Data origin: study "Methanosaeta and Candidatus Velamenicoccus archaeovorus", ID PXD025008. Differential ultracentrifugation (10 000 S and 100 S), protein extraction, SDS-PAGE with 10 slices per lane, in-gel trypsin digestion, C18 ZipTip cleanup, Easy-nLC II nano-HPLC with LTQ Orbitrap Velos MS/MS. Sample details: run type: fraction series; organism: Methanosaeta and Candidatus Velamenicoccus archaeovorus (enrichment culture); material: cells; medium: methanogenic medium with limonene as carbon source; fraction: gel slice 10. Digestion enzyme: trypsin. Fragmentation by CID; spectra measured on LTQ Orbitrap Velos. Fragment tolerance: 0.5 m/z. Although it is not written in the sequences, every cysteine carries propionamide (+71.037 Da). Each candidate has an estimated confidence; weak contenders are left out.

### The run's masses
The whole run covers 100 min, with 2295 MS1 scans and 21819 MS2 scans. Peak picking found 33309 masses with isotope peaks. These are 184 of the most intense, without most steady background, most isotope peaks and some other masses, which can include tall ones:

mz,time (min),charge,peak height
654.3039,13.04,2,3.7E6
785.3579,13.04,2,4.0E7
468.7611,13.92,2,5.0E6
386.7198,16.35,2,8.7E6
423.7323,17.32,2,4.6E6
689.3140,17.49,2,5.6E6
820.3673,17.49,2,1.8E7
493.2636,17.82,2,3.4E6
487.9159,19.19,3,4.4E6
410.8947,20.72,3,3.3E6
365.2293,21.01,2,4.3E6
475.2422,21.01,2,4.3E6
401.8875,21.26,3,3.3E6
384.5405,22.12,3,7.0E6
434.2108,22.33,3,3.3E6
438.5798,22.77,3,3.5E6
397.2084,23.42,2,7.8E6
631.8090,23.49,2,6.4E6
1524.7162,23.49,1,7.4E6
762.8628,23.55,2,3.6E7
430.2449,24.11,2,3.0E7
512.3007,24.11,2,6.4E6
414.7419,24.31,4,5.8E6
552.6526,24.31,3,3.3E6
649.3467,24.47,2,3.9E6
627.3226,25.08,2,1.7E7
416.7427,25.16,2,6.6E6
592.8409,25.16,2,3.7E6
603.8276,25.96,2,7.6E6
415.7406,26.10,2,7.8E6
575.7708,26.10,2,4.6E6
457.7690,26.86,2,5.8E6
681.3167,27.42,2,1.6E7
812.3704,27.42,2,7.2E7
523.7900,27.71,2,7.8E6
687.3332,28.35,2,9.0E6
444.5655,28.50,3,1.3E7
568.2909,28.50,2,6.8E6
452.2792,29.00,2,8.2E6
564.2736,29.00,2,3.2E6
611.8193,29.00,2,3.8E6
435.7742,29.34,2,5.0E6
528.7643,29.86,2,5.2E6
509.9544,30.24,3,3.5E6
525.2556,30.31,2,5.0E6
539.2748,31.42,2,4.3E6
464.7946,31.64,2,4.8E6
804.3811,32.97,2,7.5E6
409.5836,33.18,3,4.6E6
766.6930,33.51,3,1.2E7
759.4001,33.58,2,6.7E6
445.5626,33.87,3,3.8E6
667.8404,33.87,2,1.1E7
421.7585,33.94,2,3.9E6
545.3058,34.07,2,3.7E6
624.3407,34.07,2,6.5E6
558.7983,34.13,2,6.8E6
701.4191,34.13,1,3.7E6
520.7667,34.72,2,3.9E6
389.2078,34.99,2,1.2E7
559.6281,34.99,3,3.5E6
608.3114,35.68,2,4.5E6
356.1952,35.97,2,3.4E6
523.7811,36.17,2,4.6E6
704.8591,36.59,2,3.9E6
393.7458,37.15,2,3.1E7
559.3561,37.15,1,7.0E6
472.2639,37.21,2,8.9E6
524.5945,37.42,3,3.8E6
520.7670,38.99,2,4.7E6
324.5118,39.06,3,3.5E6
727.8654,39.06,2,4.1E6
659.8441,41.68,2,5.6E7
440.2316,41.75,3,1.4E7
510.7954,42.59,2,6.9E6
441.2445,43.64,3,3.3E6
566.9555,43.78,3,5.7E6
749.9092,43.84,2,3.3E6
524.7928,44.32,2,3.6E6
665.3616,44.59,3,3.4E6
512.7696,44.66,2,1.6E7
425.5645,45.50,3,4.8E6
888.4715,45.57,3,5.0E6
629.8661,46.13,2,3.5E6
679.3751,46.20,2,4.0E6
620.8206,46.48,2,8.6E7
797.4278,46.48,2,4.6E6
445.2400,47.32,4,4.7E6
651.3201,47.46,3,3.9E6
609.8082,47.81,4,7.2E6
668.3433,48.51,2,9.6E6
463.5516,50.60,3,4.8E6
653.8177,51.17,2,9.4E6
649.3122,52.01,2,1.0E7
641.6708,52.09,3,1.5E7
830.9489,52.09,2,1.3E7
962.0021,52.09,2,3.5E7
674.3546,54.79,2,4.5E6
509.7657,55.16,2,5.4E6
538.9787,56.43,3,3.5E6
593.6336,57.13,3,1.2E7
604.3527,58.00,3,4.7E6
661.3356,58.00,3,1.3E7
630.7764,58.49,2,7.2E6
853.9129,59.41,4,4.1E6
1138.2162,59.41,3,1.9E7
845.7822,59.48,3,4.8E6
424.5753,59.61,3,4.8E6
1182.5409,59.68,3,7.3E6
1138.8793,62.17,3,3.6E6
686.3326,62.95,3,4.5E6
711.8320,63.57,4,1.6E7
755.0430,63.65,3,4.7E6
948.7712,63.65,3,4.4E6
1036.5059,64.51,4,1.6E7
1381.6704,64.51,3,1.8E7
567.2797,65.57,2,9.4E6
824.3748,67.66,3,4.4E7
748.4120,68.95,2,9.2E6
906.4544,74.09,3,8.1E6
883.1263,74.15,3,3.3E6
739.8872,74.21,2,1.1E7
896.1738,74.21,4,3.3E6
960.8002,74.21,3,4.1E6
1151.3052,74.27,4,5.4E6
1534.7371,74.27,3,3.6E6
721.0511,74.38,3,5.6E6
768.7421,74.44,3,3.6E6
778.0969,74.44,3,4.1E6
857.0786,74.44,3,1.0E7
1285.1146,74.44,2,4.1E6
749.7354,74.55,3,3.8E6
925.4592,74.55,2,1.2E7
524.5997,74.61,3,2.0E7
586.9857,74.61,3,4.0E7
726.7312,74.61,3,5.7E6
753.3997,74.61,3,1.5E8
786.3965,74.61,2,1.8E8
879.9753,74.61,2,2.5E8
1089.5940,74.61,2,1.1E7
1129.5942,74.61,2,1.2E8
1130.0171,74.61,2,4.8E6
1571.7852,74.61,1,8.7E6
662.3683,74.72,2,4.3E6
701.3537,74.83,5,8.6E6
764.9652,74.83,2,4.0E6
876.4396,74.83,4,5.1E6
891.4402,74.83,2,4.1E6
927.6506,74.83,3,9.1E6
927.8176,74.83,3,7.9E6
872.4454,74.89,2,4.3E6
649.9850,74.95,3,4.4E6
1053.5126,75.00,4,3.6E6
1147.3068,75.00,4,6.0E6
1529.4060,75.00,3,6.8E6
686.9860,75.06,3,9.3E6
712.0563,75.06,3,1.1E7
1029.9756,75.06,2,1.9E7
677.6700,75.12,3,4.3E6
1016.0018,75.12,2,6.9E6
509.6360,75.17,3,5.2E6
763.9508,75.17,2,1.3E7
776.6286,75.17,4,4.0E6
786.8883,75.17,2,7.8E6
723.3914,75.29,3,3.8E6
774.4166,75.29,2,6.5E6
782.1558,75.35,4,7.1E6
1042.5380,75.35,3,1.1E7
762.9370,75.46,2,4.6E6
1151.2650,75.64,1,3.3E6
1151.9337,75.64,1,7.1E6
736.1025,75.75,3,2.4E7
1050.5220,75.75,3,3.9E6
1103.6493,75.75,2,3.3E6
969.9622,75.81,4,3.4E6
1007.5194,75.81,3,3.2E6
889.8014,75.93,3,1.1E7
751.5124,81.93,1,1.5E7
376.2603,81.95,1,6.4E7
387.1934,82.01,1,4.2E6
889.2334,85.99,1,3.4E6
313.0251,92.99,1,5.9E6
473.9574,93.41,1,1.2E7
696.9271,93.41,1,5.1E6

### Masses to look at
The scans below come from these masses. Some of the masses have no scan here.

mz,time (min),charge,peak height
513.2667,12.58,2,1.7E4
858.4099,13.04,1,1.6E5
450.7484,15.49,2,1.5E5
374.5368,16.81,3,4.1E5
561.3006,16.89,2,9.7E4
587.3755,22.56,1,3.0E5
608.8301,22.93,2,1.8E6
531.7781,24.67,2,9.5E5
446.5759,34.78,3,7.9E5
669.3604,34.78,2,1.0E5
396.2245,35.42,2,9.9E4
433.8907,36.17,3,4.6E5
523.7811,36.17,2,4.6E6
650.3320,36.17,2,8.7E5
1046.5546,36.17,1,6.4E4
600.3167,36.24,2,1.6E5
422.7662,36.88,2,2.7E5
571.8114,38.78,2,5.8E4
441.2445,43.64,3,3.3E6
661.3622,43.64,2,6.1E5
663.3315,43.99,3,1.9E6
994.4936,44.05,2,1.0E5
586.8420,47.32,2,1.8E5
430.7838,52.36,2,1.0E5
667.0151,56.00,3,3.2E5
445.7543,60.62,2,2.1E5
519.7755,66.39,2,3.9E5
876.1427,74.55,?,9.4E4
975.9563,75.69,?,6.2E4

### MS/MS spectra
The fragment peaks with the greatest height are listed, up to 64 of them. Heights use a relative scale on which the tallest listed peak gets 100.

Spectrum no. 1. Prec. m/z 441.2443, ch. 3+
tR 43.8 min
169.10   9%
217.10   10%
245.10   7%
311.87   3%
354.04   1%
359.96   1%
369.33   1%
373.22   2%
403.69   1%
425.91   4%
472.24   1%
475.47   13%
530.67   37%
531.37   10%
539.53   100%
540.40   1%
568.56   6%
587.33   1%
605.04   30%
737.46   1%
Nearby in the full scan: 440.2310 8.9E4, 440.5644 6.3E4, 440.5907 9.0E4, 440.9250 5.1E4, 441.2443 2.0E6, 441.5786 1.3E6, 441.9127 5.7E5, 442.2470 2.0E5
Peptide: LMQVLDAEKFK, probability 0.99
Annotated peaks: y_9++ = 539.53, y_10++ = 605.04, y_8++ = 475.47, a_2 = 217.10, b_2 = 245.10, y_7++ = 425.91, y_5++ = 311.87, b_3 = 373.22, b_4 = 472.24, y_6 = 737.46

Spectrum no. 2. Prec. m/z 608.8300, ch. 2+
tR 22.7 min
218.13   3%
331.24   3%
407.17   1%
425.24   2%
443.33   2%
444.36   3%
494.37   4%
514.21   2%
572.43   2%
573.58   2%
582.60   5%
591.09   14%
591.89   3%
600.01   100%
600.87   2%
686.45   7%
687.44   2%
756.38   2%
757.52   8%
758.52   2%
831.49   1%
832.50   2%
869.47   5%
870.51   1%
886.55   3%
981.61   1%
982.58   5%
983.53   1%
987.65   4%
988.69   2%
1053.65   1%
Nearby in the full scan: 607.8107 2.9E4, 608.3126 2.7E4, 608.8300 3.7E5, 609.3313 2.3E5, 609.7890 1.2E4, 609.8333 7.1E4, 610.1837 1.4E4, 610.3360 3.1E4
Peptide: QTTEANQLIAK, probability 0.99
Annotated peaks: precursor-H2O++ = 600.01, y_7 = 757.52, y_6 = 686.45, b_9-NH3 = 982.58, y_9 = 987.65, y_9++ = 494.37, y_4 = 444.36, y_2 = 218.13, b_4-NH3 = 443.33, y_5 = 572.43, b_5-NH3 = 514.21, y_9 M+1 = 988.69, y_6 M+1 = 687.44, y_7 M+1 = 758.52, b_7-NH3 = 756.38, b_9-NH3 M+1 = 983.53

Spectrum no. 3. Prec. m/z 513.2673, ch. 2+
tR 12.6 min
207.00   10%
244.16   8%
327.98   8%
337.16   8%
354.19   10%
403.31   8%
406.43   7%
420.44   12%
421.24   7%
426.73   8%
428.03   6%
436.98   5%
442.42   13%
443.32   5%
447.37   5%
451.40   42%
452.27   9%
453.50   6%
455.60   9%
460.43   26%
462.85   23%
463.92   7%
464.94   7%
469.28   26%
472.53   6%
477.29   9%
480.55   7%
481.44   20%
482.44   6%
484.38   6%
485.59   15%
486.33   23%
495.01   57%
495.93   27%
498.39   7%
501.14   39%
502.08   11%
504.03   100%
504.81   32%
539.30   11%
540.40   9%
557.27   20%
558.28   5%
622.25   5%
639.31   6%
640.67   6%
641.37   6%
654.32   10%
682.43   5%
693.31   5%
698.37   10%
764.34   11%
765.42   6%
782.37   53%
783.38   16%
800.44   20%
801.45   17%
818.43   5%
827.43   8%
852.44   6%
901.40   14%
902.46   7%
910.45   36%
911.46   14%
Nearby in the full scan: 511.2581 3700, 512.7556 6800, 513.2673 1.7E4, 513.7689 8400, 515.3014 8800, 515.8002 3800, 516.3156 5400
Peptide: TPEGTAPQKP, probability 0.99
Annotated peaks: precursor-H2O++ = 504.03, b_8 = 782.37, y_4-H2O = 451.40, b_9 = 910.45, y_4 = 469.28, y_9++ = 462.85, b_5 = 486.33, b_6 = 557.27, b_8 M+1 = 783.38, b_9 M+1 = 911.46, b_6-H2O = 539.30, b_8-H2O = 764.34, y_7 = 698.37, y_3-H2O = 354.19, b_7 = 654.32, y_8 = 827.43, y_2 = 244.16, y_6 = 641.37, b_6 M+1 = 558.28

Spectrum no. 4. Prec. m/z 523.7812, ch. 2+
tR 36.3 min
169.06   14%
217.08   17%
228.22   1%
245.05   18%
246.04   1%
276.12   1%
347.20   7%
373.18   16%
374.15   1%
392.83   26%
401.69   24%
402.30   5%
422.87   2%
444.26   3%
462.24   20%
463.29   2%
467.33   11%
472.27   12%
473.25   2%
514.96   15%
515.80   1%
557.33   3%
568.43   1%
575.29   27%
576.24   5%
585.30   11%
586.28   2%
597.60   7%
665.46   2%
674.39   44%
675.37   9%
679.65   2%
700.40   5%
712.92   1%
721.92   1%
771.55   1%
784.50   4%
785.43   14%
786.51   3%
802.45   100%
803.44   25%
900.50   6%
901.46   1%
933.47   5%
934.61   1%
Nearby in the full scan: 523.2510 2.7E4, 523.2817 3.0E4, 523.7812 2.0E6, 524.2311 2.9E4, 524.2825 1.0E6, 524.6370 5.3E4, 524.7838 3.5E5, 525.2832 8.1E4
Compared with scan 1, the neutral mass is about 275.16 Da lighter. Recurring here: that scan's b_2, b_3 and b_4. Shifted by that mass, divided by the ion's charge: that scan's y_6 to 462.24 (y_4 here), y_9++ to 401.69 (y_7++ here), y_10++ to 467.33 (y_8++ here).
Peptide: LMQVLDAEK, probability 0.99
Annotated peaks: y_7 = 802.45, y_6 = 674.39, y_5 = 575.29, y_7-H2O++ = 392.83, y_7 M+1 = 803.44, y_7++ = 401.69, y_4 = 462.24, b_2 = 245.05, a_2 = 217.08, b_3 = 373.18, precursor-H2O++ = 514.96, y_7-NH3 = 785.43, b_4 = 472.27, y_8++ = 467.33, b_5 = 585.30, y_6 M+1 = 675.37, y_3 = 347.20, b_8 = 900.50, y_8 = 933.47, b_6 = 700.40, y_5 M+1 = 576.24, y_7-H2O = 784.50, y_7-NH3 M+1 = 786.51, y_4 M+1 = 463.29, b_5 M+1 = 586.28, b_4 M+1 = 473.25, y_8 M+1 = 934.61, y_2 = 276.12, b_3 M+1 = 374.15, b_8 M+1 = 901.46

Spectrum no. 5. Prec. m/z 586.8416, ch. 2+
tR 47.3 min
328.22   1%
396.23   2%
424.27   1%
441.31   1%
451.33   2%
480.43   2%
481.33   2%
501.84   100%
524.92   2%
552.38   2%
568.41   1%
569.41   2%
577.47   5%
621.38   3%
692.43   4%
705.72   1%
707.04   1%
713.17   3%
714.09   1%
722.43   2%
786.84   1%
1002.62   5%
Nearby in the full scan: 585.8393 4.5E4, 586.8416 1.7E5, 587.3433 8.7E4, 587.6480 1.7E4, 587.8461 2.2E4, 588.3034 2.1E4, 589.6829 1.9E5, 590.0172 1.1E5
Peptide: AVPNVAGIYIR, probability 0.99
Annotated peaks: y_9++ = 501.84, y_9 = 1002.62, y_6 = 692.43, y_5 = 621.38, b_6 = 552.38, y_3 = 451.33, b_8 = 722.43, b_5 = 481.33

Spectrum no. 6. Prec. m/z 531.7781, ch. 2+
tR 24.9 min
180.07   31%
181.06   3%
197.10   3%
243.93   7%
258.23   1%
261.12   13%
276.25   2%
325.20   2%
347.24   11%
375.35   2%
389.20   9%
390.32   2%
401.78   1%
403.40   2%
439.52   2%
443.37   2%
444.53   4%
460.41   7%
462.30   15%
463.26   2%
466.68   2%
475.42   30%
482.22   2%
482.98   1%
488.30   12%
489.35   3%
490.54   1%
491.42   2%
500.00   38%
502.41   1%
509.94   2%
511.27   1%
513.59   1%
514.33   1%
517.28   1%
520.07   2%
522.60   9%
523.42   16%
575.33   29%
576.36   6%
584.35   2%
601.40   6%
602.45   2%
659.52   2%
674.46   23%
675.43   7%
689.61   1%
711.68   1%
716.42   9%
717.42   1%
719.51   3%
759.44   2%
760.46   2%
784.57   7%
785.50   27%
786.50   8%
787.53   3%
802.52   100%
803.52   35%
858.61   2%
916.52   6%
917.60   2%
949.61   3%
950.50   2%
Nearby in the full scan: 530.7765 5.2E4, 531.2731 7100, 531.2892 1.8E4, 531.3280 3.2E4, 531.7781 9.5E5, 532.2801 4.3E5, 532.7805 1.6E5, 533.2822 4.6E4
Relative to scan 4, the neutral mass is about 15.99 Da heavier. Recurring here: scan 4's y_2, y_3, y_4, y_5, y_6 and y_7. Moved by the same mass: that scan's b_2 to 261.12, b_3 to 389.20, b_4 to 488.30, b_5 to 601.40, b_6 to 716.42.
Peptide: LM[Oxidation]QVLDAEK, probability 0.99
Annotated peaks: y_7 = 802.52, y_7 M+1 = 803.52, y_8++ = 475.42, y_5 = 575.33, y_7-NH3 = 785.50, y_6 = 674.46, y_4 = 462.30, b_2 = 261.12, b_4 = 488.30, y_3 = 347.24, b_3 = 389.20, precursor-H2O++ = 522.60, b_6 = 716.42, y_7-NH3 M+1 = 786.50, y_7-H2O = 784.57, y_6 M+1 = 675.43, y_5 M+1 = 576.36, b_5 = 601.40, b_8 = 916.52, y_8 = 949.61, b_4 M+1 = 489.35, y_4 M+1 = 463.26, y_2 = 276.25, b_8 M+1 = 917.60, b_5 M+1 = 602.45, a_7 = 759.44, y_8 M+1 = 950.50, b_3 M+1 = 390.32, b_6 M+1 = 717.42

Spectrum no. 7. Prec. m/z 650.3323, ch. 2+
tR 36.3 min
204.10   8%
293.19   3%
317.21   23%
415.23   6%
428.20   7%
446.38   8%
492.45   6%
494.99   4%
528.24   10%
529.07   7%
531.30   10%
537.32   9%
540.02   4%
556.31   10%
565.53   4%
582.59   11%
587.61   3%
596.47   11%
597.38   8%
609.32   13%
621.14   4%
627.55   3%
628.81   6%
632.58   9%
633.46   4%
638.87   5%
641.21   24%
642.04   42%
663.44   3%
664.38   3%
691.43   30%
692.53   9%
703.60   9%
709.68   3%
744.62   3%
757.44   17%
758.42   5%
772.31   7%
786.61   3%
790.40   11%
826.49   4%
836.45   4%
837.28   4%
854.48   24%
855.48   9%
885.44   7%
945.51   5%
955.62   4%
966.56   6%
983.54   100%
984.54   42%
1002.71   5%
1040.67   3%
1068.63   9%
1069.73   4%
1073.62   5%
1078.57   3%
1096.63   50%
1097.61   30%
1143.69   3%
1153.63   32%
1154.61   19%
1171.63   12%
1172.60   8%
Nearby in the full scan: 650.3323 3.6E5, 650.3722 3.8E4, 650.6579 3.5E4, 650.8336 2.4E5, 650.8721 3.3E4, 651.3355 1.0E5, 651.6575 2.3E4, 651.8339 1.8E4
Peptide: REELYYELGK, probability 0.99
Annotated peaks: b_7 = 983.54, b_8 = 1096.63, b_7 M+1 = 984.54, b_9 = 1153.63, b_8 M+1 = 1097.61, b_5 = 691.43, precursor-H2O++ = 641.21, b_6 = 854.48, y_3 = 317.21, b_9 M+1 = 1154.61, y_5 = 609.32, b_4 = 528.24, a_8 = 1068.63, b_5 M+1 = 692.53, b_6 M+1 = 855.48, y_4 = 446.38, y_2 = 204.10, y_7 = 885.44, b_3 = 415.23, b_7-NH3 = 966.56, a_7 = 955.62, a_6 = 826.49, b_6-H2O = 836.45, y_9 = 1143.69, b_8-H2O = 1078.57, a_5 = 663.44

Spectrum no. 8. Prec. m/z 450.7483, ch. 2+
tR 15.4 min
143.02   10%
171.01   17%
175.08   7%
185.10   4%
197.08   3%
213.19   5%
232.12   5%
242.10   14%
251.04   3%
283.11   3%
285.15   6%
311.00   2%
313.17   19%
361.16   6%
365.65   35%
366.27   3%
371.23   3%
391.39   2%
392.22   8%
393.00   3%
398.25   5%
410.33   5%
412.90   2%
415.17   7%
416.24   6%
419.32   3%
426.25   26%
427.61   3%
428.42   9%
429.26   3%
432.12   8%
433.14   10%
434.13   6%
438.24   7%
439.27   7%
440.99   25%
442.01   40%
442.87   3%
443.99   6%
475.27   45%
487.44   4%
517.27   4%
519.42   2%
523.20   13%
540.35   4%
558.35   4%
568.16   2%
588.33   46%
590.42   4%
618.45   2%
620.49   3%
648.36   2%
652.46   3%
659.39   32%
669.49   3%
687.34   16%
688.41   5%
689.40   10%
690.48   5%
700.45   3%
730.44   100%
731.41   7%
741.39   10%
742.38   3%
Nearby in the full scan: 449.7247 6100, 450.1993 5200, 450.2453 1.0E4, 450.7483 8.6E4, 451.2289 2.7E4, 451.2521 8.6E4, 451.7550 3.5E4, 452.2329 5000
Peptide: LGAEAAGVGR, probability 0.35
Annotated peaks: y_8 = 730.44, precursor-H2O++ = 442.01, y_8++ = 365.65, y_7 = 659.39, y_3-H2O = 313.17, b_2 = 171.01, b_3 = 242.10, a_2 = 143.02, y_8 M+1 = 731.41, y_1 = 175.08, y_2 = 232.12

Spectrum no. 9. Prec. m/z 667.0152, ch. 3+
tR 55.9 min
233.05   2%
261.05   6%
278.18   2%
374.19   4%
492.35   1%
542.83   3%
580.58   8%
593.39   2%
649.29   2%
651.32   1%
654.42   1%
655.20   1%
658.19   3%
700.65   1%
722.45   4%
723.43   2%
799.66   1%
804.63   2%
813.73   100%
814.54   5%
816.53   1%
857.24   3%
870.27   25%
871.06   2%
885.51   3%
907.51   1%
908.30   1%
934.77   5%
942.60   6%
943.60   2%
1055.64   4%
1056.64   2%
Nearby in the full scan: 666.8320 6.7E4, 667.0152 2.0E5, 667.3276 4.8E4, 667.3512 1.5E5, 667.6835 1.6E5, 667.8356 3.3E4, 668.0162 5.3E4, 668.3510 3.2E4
Peptide: MEIPEGSNLVLGQSHFIK, probability 0.90
Annotated peaks: y_15++ = 813.73, y_16++ or b_16++ = 870.27, y_16+++ = 580.58, b_2 = 261.05, y_17++ = 934.77, b_3 = 374.19, y_15+++ = 542.83

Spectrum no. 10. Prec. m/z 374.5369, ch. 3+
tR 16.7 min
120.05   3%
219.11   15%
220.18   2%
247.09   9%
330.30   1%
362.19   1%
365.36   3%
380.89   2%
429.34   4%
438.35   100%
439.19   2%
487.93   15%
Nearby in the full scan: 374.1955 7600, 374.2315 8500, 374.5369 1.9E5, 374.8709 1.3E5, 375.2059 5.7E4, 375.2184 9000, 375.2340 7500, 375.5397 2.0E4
Peptide: FVDTAGRVEK, probability 0.90
Annotated peaks: y_8++ = 438.35, a_2 = 219.11, y_9++ = 487.93, b_2 = 247.09, y_8-H2O++ = 429.34, b_7-H2O++ = 365.36, b_3 = 362.19

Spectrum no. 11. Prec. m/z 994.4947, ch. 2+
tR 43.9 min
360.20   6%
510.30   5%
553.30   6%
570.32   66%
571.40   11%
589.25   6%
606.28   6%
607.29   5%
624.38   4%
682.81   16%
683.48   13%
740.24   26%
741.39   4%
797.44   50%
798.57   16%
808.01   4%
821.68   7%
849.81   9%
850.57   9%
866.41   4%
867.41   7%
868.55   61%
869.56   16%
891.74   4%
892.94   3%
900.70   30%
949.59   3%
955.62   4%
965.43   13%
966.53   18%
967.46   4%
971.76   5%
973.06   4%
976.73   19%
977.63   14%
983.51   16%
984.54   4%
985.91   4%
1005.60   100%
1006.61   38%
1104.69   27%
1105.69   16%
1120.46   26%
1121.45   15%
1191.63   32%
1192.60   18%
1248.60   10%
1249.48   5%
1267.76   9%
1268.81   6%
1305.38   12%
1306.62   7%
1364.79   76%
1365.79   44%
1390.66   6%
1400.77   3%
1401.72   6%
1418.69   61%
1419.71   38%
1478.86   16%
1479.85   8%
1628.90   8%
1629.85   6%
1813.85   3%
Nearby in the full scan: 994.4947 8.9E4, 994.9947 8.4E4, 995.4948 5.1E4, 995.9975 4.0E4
Peptide: GMTGYNPYVHAGGIPLGQR, probability 0.99
Annotated peaks: y_10 = 1005.60, y_13 = 1364.79, y_5 = 570.32, y_9 = 868.55, b_14 = 1418.69, y_8 = 797.44, y_13 M+1 = 1365.79, b_14 M+1 = 1419.71, y_10 M+1 = 1006.61, b_11 = 1191.63, y_17++ = 900.70, y_11 = 1104.69, b_10 = 1120.46, y_14++ = 740.24, b_11 M+1 = 1192.60, y_9 M+1 = 869.56, y_8 M+1 = 798.57, y_11 M+1 = 1105.69, b_9 = 983.51, y_13++ = 682.81, y_14 = 1478.86, b_10 M+1 = 1121.45, b_9-H2O = 965.43, y_6 = 683.48, y_5 M+1 = 571.40, b_12 = 1248.60, y_16++ = 849.81, y_12 = 1267.76, y_14 M+1 = 1479.85, b_16 = 1628.90, y_15++ = 821.68, b_8-NH3 = 867.41, b_6-H2O = 606.28, b_14-NH3 = 1401.72, y_12 M+1 = 1268.81, y_3 = 360.20, b_16 M+1 = 1629.85, a_14 = 1390.66, y_5-NH3 = 553.30, b_5 = 510.30, b_12 M+1 = 1249.48, b_6 = 624.38, b_8-H2O = 866.41, b_9 M+1 = 984.54, b_14-H2O = 1400.77, b_18 = 1813.85

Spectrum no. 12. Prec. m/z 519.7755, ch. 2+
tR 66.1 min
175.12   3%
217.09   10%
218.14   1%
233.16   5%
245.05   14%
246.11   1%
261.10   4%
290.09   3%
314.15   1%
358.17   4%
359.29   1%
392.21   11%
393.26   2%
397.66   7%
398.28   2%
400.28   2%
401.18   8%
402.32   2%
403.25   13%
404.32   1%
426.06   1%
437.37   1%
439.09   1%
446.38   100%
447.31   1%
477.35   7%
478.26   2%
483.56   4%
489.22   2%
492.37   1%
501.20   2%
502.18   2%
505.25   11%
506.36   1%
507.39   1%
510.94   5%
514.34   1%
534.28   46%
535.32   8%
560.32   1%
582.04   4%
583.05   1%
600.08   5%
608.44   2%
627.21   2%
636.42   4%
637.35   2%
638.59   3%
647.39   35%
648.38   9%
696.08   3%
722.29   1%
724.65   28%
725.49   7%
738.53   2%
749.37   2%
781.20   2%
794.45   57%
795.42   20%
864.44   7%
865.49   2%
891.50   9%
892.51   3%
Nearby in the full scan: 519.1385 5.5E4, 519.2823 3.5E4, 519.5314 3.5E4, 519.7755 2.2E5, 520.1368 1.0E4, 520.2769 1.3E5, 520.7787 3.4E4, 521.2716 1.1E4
Peptide: FPFLMIDR, probability 0.99
Annotated peaks: y_7++ = 446.38, y_6 = 794.45, y_4 = 534.28, y_5 = 647.39, y_6 M+1 = 795.42, b_2 = 245.05, y_3 = 403.25, b_4 = 505.25, b_3 = 392.21, a_2 = 217.09, y_7 = 891.50, y_5 M+1 = 648.38, y_4 M+1 = 535.32, b_7 = 864.44, a_4 = 477.35, precursor-H2O++ = 510.94, b_5 = 636.42, y_1 = 175.12, y_2 = 290.09, y_7 M+1 = 892.51, b_6 = 749.37, b_7 M+1 = 865.49, b_3 M+1 = 393.26, b_5 M+1 = 637.35, b_4 M+1 = 506.36, y_3 M+1 = 404.32

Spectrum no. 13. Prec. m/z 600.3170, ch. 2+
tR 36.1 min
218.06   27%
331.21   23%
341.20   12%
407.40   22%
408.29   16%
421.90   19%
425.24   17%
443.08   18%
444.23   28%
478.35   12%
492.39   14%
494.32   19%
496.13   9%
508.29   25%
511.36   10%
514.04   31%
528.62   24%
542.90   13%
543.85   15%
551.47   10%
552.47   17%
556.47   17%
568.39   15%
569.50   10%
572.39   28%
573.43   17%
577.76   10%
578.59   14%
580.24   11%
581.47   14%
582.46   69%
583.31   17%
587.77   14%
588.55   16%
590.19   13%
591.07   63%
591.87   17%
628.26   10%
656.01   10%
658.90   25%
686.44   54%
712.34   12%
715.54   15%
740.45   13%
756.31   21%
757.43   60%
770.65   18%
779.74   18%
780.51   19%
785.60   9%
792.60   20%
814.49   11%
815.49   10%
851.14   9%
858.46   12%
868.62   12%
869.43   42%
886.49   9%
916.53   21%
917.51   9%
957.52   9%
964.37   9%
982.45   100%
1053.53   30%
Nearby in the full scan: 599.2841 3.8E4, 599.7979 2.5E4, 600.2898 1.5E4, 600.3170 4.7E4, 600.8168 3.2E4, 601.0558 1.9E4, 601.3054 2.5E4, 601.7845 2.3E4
Relative to scan 2, the neutral mass is about 17.03 Da lighter. Shared peaks include that scan's y_2, y_4, y_5, y_6, y_7 and y_9++.
Peptide: [Gln->pyro-Glu]-QTTEANQLIAK, probability 0.99
Annotated peaks: b_9 = 982.45, precursor-H2O++ = 591.07, y_7 = 757.43, y_6 = 686.44, b_8 = 869.43, b_10 = 1053.53, y_4 = 444.23, y_5 = 572.39, y_2 = 218.06, y_3 = 331.21, b_7 = 756.31, y_9++ = 494.32, b_4 = 443.08, y_7-NH3 = 740.45, b_6 = 628.26, b_9-H2O = 964.37, b_5-H2O = 496.13, y_8 = 886.49

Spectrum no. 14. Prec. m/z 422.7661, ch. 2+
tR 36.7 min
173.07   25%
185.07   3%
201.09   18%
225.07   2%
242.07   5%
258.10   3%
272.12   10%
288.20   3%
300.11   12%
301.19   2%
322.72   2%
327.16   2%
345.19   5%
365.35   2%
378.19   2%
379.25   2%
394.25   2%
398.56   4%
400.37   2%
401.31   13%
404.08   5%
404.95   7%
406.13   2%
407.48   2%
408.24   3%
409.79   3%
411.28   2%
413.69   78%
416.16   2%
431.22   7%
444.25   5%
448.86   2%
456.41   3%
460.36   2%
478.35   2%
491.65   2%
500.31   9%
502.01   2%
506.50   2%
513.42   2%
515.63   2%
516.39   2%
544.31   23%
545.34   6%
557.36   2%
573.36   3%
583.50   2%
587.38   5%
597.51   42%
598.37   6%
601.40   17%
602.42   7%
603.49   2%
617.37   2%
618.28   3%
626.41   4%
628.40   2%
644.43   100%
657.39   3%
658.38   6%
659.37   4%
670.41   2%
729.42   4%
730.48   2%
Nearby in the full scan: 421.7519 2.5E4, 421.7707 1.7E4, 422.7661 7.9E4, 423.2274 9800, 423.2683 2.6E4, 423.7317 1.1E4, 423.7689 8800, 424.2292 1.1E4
Peptide: SLGSVILR, probability 0.99
Annotated peaks: y_6 = 644.43, precursor-H2O++ = 413.69, a_2 = 173.07, b_2 = 201.09, y_3 = 401.31, y_4 = 500.31, y_5 = 587.38, b_5 = 444.25, b_4 = 345.19, y_6-H2O = 626.41, y_2 = 288.20, b_3 = 258.10, b_7 = 670.41, b_6 = 557.36

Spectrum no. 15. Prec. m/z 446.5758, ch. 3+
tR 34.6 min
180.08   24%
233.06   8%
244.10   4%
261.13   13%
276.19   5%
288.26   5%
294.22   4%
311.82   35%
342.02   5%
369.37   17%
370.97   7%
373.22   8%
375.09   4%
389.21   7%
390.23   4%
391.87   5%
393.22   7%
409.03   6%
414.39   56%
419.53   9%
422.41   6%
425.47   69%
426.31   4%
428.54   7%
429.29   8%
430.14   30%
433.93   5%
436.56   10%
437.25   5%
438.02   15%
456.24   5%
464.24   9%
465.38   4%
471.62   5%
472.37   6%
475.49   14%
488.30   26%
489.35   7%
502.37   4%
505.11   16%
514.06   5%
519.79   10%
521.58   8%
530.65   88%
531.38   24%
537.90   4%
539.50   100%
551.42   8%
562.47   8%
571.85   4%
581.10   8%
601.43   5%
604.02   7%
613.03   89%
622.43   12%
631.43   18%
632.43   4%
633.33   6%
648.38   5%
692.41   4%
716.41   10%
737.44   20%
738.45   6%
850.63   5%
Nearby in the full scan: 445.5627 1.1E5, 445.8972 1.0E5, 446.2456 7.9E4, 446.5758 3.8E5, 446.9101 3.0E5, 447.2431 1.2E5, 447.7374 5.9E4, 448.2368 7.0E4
Compared with scan 1, this peptide measures about 15.99 Da heavier. Shared peaks include that scan's y_5++, y_6, y_7++, y_8++ and y_9++. Moved by the same mass, divided by the ion's charge: that scan's b_2 to 261.13, b_3 to 389.21, b_4 to 488.30, y_10++ to 613.03.
Peptide: LM[Oxidation]QVLDAEKFK, probability 0.99
Annotated peaks: y_9++ = 539.50, y_10++ = 613.03, y_7++ = 425.47, y_5++ = 311.82, b_4 = 488.30, y_6 = 737.44, y_6++ = 369.37, y_8++ = 475.49, b_2 = 261.13, y_5 = 622.43, b_6 = 716.41, y_4 = 551.42, b_4 M+1 = 489.35, b_3 = 389.21, y_6 M+1 = 738.45, y_3 = 422.41, b_5 = 601.43, y_7 = 850.63, y_2 = 294.22

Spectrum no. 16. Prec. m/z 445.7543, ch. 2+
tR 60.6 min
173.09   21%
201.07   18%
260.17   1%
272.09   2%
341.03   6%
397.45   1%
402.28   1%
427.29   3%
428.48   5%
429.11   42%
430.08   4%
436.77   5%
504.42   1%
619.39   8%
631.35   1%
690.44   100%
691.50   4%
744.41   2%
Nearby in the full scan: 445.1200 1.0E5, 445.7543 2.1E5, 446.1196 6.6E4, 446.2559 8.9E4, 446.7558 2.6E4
Peptide: SLADMLLK, probability 0.99
Annotated peaks: y_6 = 690.44, a_2 = 173.09, b_2 = 201.07, y_5 = 619.39, precursor-H2O++ = 436.77, y_6 M+1 = 691.50, b_3 = 272.09, b_7 = 744.41, b_6 = 631.35, y_2 = 260.17

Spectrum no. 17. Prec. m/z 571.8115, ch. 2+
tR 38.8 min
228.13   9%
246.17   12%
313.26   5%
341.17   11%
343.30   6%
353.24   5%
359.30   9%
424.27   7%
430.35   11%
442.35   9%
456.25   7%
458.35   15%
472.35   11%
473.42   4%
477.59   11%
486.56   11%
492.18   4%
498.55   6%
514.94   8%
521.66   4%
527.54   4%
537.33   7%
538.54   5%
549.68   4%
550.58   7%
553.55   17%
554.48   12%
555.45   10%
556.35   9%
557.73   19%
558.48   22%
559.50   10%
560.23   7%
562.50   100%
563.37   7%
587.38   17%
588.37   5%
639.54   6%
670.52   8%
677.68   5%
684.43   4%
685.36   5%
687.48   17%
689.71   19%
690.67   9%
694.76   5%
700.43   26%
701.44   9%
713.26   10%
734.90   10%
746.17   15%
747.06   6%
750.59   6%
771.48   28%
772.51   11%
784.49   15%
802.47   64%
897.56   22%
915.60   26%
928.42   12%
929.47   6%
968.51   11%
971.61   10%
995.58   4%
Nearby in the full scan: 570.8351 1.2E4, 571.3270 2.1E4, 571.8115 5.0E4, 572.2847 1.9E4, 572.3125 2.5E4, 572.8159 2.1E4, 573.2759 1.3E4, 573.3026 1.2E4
Peptide: GGIIDEQALAR, probability 0.99
Annotated peaks: precursor-H2O++ = 562.50, y_7 = 802.47, y_8 = 915.60, b_9 = 897.56, y_5 = 558.48, y_6 = 687.48, b_8 = 784.49, y_8++ = 458.35, y_2 = 246.17, y_4 = 430.35, b_10 = 968.51, y_5 M+1 = 559.50, y_3 = 359.30, b_3 = 228.13, y_9++ = 514.94, b_5 = 456.25, a_4 = 313.26

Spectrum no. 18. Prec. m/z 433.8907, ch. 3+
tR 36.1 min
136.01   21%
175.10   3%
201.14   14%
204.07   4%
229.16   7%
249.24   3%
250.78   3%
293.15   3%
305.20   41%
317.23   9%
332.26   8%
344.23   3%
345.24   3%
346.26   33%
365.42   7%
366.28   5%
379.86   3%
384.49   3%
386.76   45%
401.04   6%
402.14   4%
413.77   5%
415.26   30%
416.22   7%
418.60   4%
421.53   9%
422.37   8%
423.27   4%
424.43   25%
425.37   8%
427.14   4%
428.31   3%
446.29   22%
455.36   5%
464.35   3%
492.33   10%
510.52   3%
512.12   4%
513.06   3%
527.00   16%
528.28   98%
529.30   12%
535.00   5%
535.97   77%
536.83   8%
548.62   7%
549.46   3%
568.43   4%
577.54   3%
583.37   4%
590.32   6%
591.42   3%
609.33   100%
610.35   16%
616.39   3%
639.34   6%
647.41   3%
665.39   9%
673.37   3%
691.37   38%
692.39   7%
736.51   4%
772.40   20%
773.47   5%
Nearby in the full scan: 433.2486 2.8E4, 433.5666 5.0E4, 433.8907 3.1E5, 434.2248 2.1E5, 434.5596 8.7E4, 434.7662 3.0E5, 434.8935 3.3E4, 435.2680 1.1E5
Same neutral mass as scan 7, in a different charge state and at about the same time. The peaks in common include that scan's b_3, b_4, b_5, y_2, y_3, y_4 and y_5.
Peptide: REELYYELGK, probability 0.99
Annotated peaks: y_5 = 609.33, b_4 = 528.28, y_6++ = 386.76, y_5++ = 305.20, b_5 = 691.37, b_5++ = 346.26, b_3 = 415.26, y_4 = 446.29, immonium Y = 136.01, y_6 = 772.40, y_5 M+1 = 610.35, b_4 M+1 = 529.30, b_7++ = 492.33, y_3 = 317.23, b_3 M+1 = 416.22, b_5 M+1 = 692.39, y_6 M+1 = 773.47, y_2 = 204.07, b_5-H2O = 673.37

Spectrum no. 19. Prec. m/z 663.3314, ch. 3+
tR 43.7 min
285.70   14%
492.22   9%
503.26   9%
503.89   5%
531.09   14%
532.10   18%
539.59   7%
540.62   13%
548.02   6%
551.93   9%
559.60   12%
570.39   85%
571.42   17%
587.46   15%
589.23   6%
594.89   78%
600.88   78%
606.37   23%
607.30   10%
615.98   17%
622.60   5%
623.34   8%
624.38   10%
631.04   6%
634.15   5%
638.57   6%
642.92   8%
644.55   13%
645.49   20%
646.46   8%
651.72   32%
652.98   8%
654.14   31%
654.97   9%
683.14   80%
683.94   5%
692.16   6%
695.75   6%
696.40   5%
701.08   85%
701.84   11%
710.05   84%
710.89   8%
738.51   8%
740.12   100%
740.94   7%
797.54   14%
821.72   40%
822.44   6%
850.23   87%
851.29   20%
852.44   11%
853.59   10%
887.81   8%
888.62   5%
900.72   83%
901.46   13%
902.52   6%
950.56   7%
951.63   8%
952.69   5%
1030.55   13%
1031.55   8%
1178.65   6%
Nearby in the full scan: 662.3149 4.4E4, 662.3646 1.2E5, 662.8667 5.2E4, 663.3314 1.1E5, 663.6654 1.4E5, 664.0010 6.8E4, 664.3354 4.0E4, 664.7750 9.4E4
Same neutral mass as scan 11, in a different charge state and at about the same time. Recurring here: that scan's y_5, y_8, y_15++, y_16++ and y_17++.
Peptide: GMTGYNPYVHAGGIPLGQR, probability 0.99
Annotated peaks: y_14++ or y_7 = 740.12, y_16++ = 850.23, y_5 = 570.39, b_14++ = 710.05, y_17++ = 900.72, y_6 or y_13++ = 683.14, y_17+++ = 600.88, y_15++ = 821.72, y_5 M+1 = 571.42, b_11-H2O++ = 587.46, y_8 = 797.54, y_5++ = 285.70, y_10++ = 503.26, b_9++ or b_5-H2O = 492.22, y_15+++ = 548.02, y_12++ = 634.15

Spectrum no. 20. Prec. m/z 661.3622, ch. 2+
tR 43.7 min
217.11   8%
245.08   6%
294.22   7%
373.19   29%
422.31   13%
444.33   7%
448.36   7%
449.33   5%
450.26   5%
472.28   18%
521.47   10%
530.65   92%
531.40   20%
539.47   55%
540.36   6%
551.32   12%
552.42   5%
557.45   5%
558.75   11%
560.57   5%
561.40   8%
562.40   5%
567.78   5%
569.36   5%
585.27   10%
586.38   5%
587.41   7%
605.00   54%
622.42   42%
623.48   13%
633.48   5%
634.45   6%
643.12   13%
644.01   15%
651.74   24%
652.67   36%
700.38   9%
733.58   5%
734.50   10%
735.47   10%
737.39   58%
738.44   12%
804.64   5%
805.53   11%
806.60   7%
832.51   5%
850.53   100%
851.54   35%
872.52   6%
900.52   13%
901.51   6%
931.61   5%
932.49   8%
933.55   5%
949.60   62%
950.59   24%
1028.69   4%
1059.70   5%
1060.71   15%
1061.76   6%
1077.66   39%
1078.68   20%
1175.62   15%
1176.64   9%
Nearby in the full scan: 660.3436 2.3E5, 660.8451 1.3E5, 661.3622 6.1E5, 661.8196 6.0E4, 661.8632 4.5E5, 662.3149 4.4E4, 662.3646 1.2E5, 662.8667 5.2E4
Same neutral mass as scan 1, in a different charge state and at about the same time. Shared peaks include that scan's b_2, b_3, b_4, y_6, y_9++ and y_10++.
Peptide: LMQVLDAEKFK, probability 0.99
Annotated peaks: y_7 = 850.53, y_8 = 949.60, y_6 = 737.39, y_9++ = 539.47, y_10++ = 605.00, y_5 = 622.42, y_9 = 1077.66, precursor-H2O++ = 652.67, y_7 M+1 = 851.54, b_3 = 373.19, y_8 M+1 = 950.59, y_9 M+1 = 1078.68, b_4 = 472.28, b_10 = 1175.62, y_5 M+1 = 623.48, y_3 = 422.31, b_8 = 900.52, y_4 = 551.32, y_6 M+1 = 738.44, b_5 = 585.27, b_6 = 700.38, b_10 M+1 = 1176.64, y_8-NH3 = 932.49, a_2 = 217.11, a_4 = 444.33, y_2 = 294.22, b_8 M+1 = 901.51, b_2 = 245.08, a_8 = 872.52, b_5 M+1 = 586.38, a_5 = 557.45, y_7-H2O = 832.51, y_9-H2O = 1059.70, y_4 M+1 = 552.42, y_8-NH3 M+1 = 933.55, y_8-H2O = 931.61, b_9 = 1028.69

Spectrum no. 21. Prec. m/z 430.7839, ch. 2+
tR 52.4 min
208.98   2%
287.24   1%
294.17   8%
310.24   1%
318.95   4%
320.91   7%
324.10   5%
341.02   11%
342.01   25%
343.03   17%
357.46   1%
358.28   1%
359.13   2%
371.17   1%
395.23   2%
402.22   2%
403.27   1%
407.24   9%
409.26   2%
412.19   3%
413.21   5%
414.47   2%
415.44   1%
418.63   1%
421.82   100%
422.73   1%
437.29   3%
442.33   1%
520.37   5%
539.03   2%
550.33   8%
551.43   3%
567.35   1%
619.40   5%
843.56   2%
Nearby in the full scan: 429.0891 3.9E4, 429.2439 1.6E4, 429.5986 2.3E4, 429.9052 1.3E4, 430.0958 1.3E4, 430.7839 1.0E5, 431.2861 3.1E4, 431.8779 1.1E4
Peptide: QIVLLFK, probability 0.75
Annotated peaks: precursor-H2O++ = 421.82, b_3 = 341.02, y_3 = 407.24, b_5-NH3 = 550.33, y_2 = 294.17, y_4 = 520.37, b_3-NH3 = 324.10, y_5 = 619.40, b_4-NH3 = 437.29, b_5-NH3 M+1 = 551.43, b_5 = 567.35

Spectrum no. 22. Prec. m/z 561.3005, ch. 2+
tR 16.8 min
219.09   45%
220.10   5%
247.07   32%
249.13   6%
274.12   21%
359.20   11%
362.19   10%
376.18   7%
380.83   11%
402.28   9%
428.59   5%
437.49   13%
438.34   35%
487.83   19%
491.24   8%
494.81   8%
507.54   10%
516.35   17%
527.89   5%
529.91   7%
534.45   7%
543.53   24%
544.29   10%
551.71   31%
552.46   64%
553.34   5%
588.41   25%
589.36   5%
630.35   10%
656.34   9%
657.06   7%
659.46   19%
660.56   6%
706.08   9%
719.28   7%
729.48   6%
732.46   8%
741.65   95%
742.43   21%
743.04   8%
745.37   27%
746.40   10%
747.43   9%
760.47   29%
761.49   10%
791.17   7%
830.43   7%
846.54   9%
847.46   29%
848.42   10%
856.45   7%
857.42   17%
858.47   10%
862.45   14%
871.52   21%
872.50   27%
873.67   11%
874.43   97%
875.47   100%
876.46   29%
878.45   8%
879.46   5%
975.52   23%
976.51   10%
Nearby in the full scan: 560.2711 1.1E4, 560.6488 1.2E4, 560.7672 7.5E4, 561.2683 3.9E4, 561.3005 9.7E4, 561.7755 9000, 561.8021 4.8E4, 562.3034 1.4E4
The same neutral mass as scan 10, at another charge and at about the same time. Recurring here: that scan's b_2, b_3, y_8++ and y_9++.
Peptide: FVDTAGRVEK, probability 0.99
Annotated peaks: y_8 = 875.47, precursor-H2O++ = 552.46, a_2 = 219.09, y_8++ = 438.34, b_2 = 247.07, y_7 = 760.47, y_8 M+1 = 876.46, y_5 = 588.41, b_9 = 975.52, y_9++ = 487.83, y_6 = 659.46, b_5-H2O = 516.35, y_7++ = 380.83, b_3 = 362.19, y_7 M+1 = 761.49, b_9 M+1 = 976.51, b_8 = 846.54, b_5 = 534.45, y_6 M+1 = 660.56, b_7-H2O = 729.48, y_5 M+1 = 589.36

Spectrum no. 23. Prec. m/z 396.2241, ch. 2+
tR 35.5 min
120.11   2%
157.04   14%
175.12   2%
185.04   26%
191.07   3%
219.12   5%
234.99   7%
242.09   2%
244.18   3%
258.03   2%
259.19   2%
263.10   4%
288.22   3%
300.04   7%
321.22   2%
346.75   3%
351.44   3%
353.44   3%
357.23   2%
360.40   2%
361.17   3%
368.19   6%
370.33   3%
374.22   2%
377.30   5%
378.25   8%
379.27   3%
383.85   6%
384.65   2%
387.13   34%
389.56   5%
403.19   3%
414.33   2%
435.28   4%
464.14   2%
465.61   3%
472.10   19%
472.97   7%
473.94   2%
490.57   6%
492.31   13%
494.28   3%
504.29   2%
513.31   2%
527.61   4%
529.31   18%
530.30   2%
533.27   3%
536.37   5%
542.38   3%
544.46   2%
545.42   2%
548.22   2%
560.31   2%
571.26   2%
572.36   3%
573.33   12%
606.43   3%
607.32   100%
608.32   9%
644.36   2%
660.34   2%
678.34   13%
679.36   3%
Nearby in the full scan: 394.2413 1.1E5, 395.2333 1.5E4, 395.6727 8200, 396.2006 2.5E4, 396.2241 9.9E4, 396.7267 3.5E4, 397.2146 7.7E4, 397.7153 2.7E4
Peptide: LADGFIR, probability 0.99
Annotated peaks: y_5 = 607.32, precursor-H2O++ = 387.13, b_2 = 185.04, a_2 or y_1-H2O = 157.04, y_4 = 492.31, y_6 = 678.34, y_5 M+1 = 608.32, y_3 = 435.28, y_2 = 288.22, y_6 M+1 = 679.36, immonium F = 120.11, b_5 = 504.29, y_1 = 175.12, y_6-H2O = 660.34, b_4 = 357.23

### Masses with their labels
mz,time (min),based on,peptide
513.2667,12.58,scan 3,TPEGTAPQKP
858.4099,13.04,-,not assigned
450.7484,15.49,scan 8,LGAEAAGVGR (only a guess)
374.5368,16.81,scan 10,FVDTAGRVEK
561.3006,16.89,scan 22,FVDTAGRVEK
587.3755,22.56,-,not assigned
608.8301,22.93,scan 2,QTTEANQLIAK
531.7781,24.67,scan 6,LM[Oxidation]QVLDAEK
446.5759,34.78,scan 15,LM[Oxidation]QVLDAEKFK
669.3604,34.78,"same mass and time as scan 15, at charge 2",LM[Oxidation]QVLDAEKFK
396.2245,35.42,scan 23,LADGFIR
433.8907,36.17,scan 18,REELYYELGK
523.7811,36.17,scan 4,LMQVLDAEK
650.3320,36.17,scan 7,REELYYELGK
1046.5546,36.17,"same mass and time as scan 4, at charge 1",LMQVLDAEK
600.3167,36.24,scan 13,[Gln->pyro-Glu]-QTTEANQLIAK
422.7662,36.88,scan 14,SLGSVILR
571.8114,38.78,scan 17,GGIIDEQALAR
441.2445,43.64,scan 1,LMQVLDAEKFK
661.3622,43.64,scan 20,LMQVLDAEKFK
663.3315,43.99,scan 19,GMTGYNPYVHAGGIPLGQR
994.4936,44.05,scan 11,GMTGYNPYVHAGGIPLGQR
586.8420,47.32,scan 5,AVPNVAGIYIR
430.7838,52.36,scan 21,QIVLLFK (uncertain)
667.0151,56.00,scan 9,MEIPEGSNLVLGQSHFIK
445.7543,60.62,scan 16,SLADMLLK
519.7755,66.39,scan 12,FPFLMIDR
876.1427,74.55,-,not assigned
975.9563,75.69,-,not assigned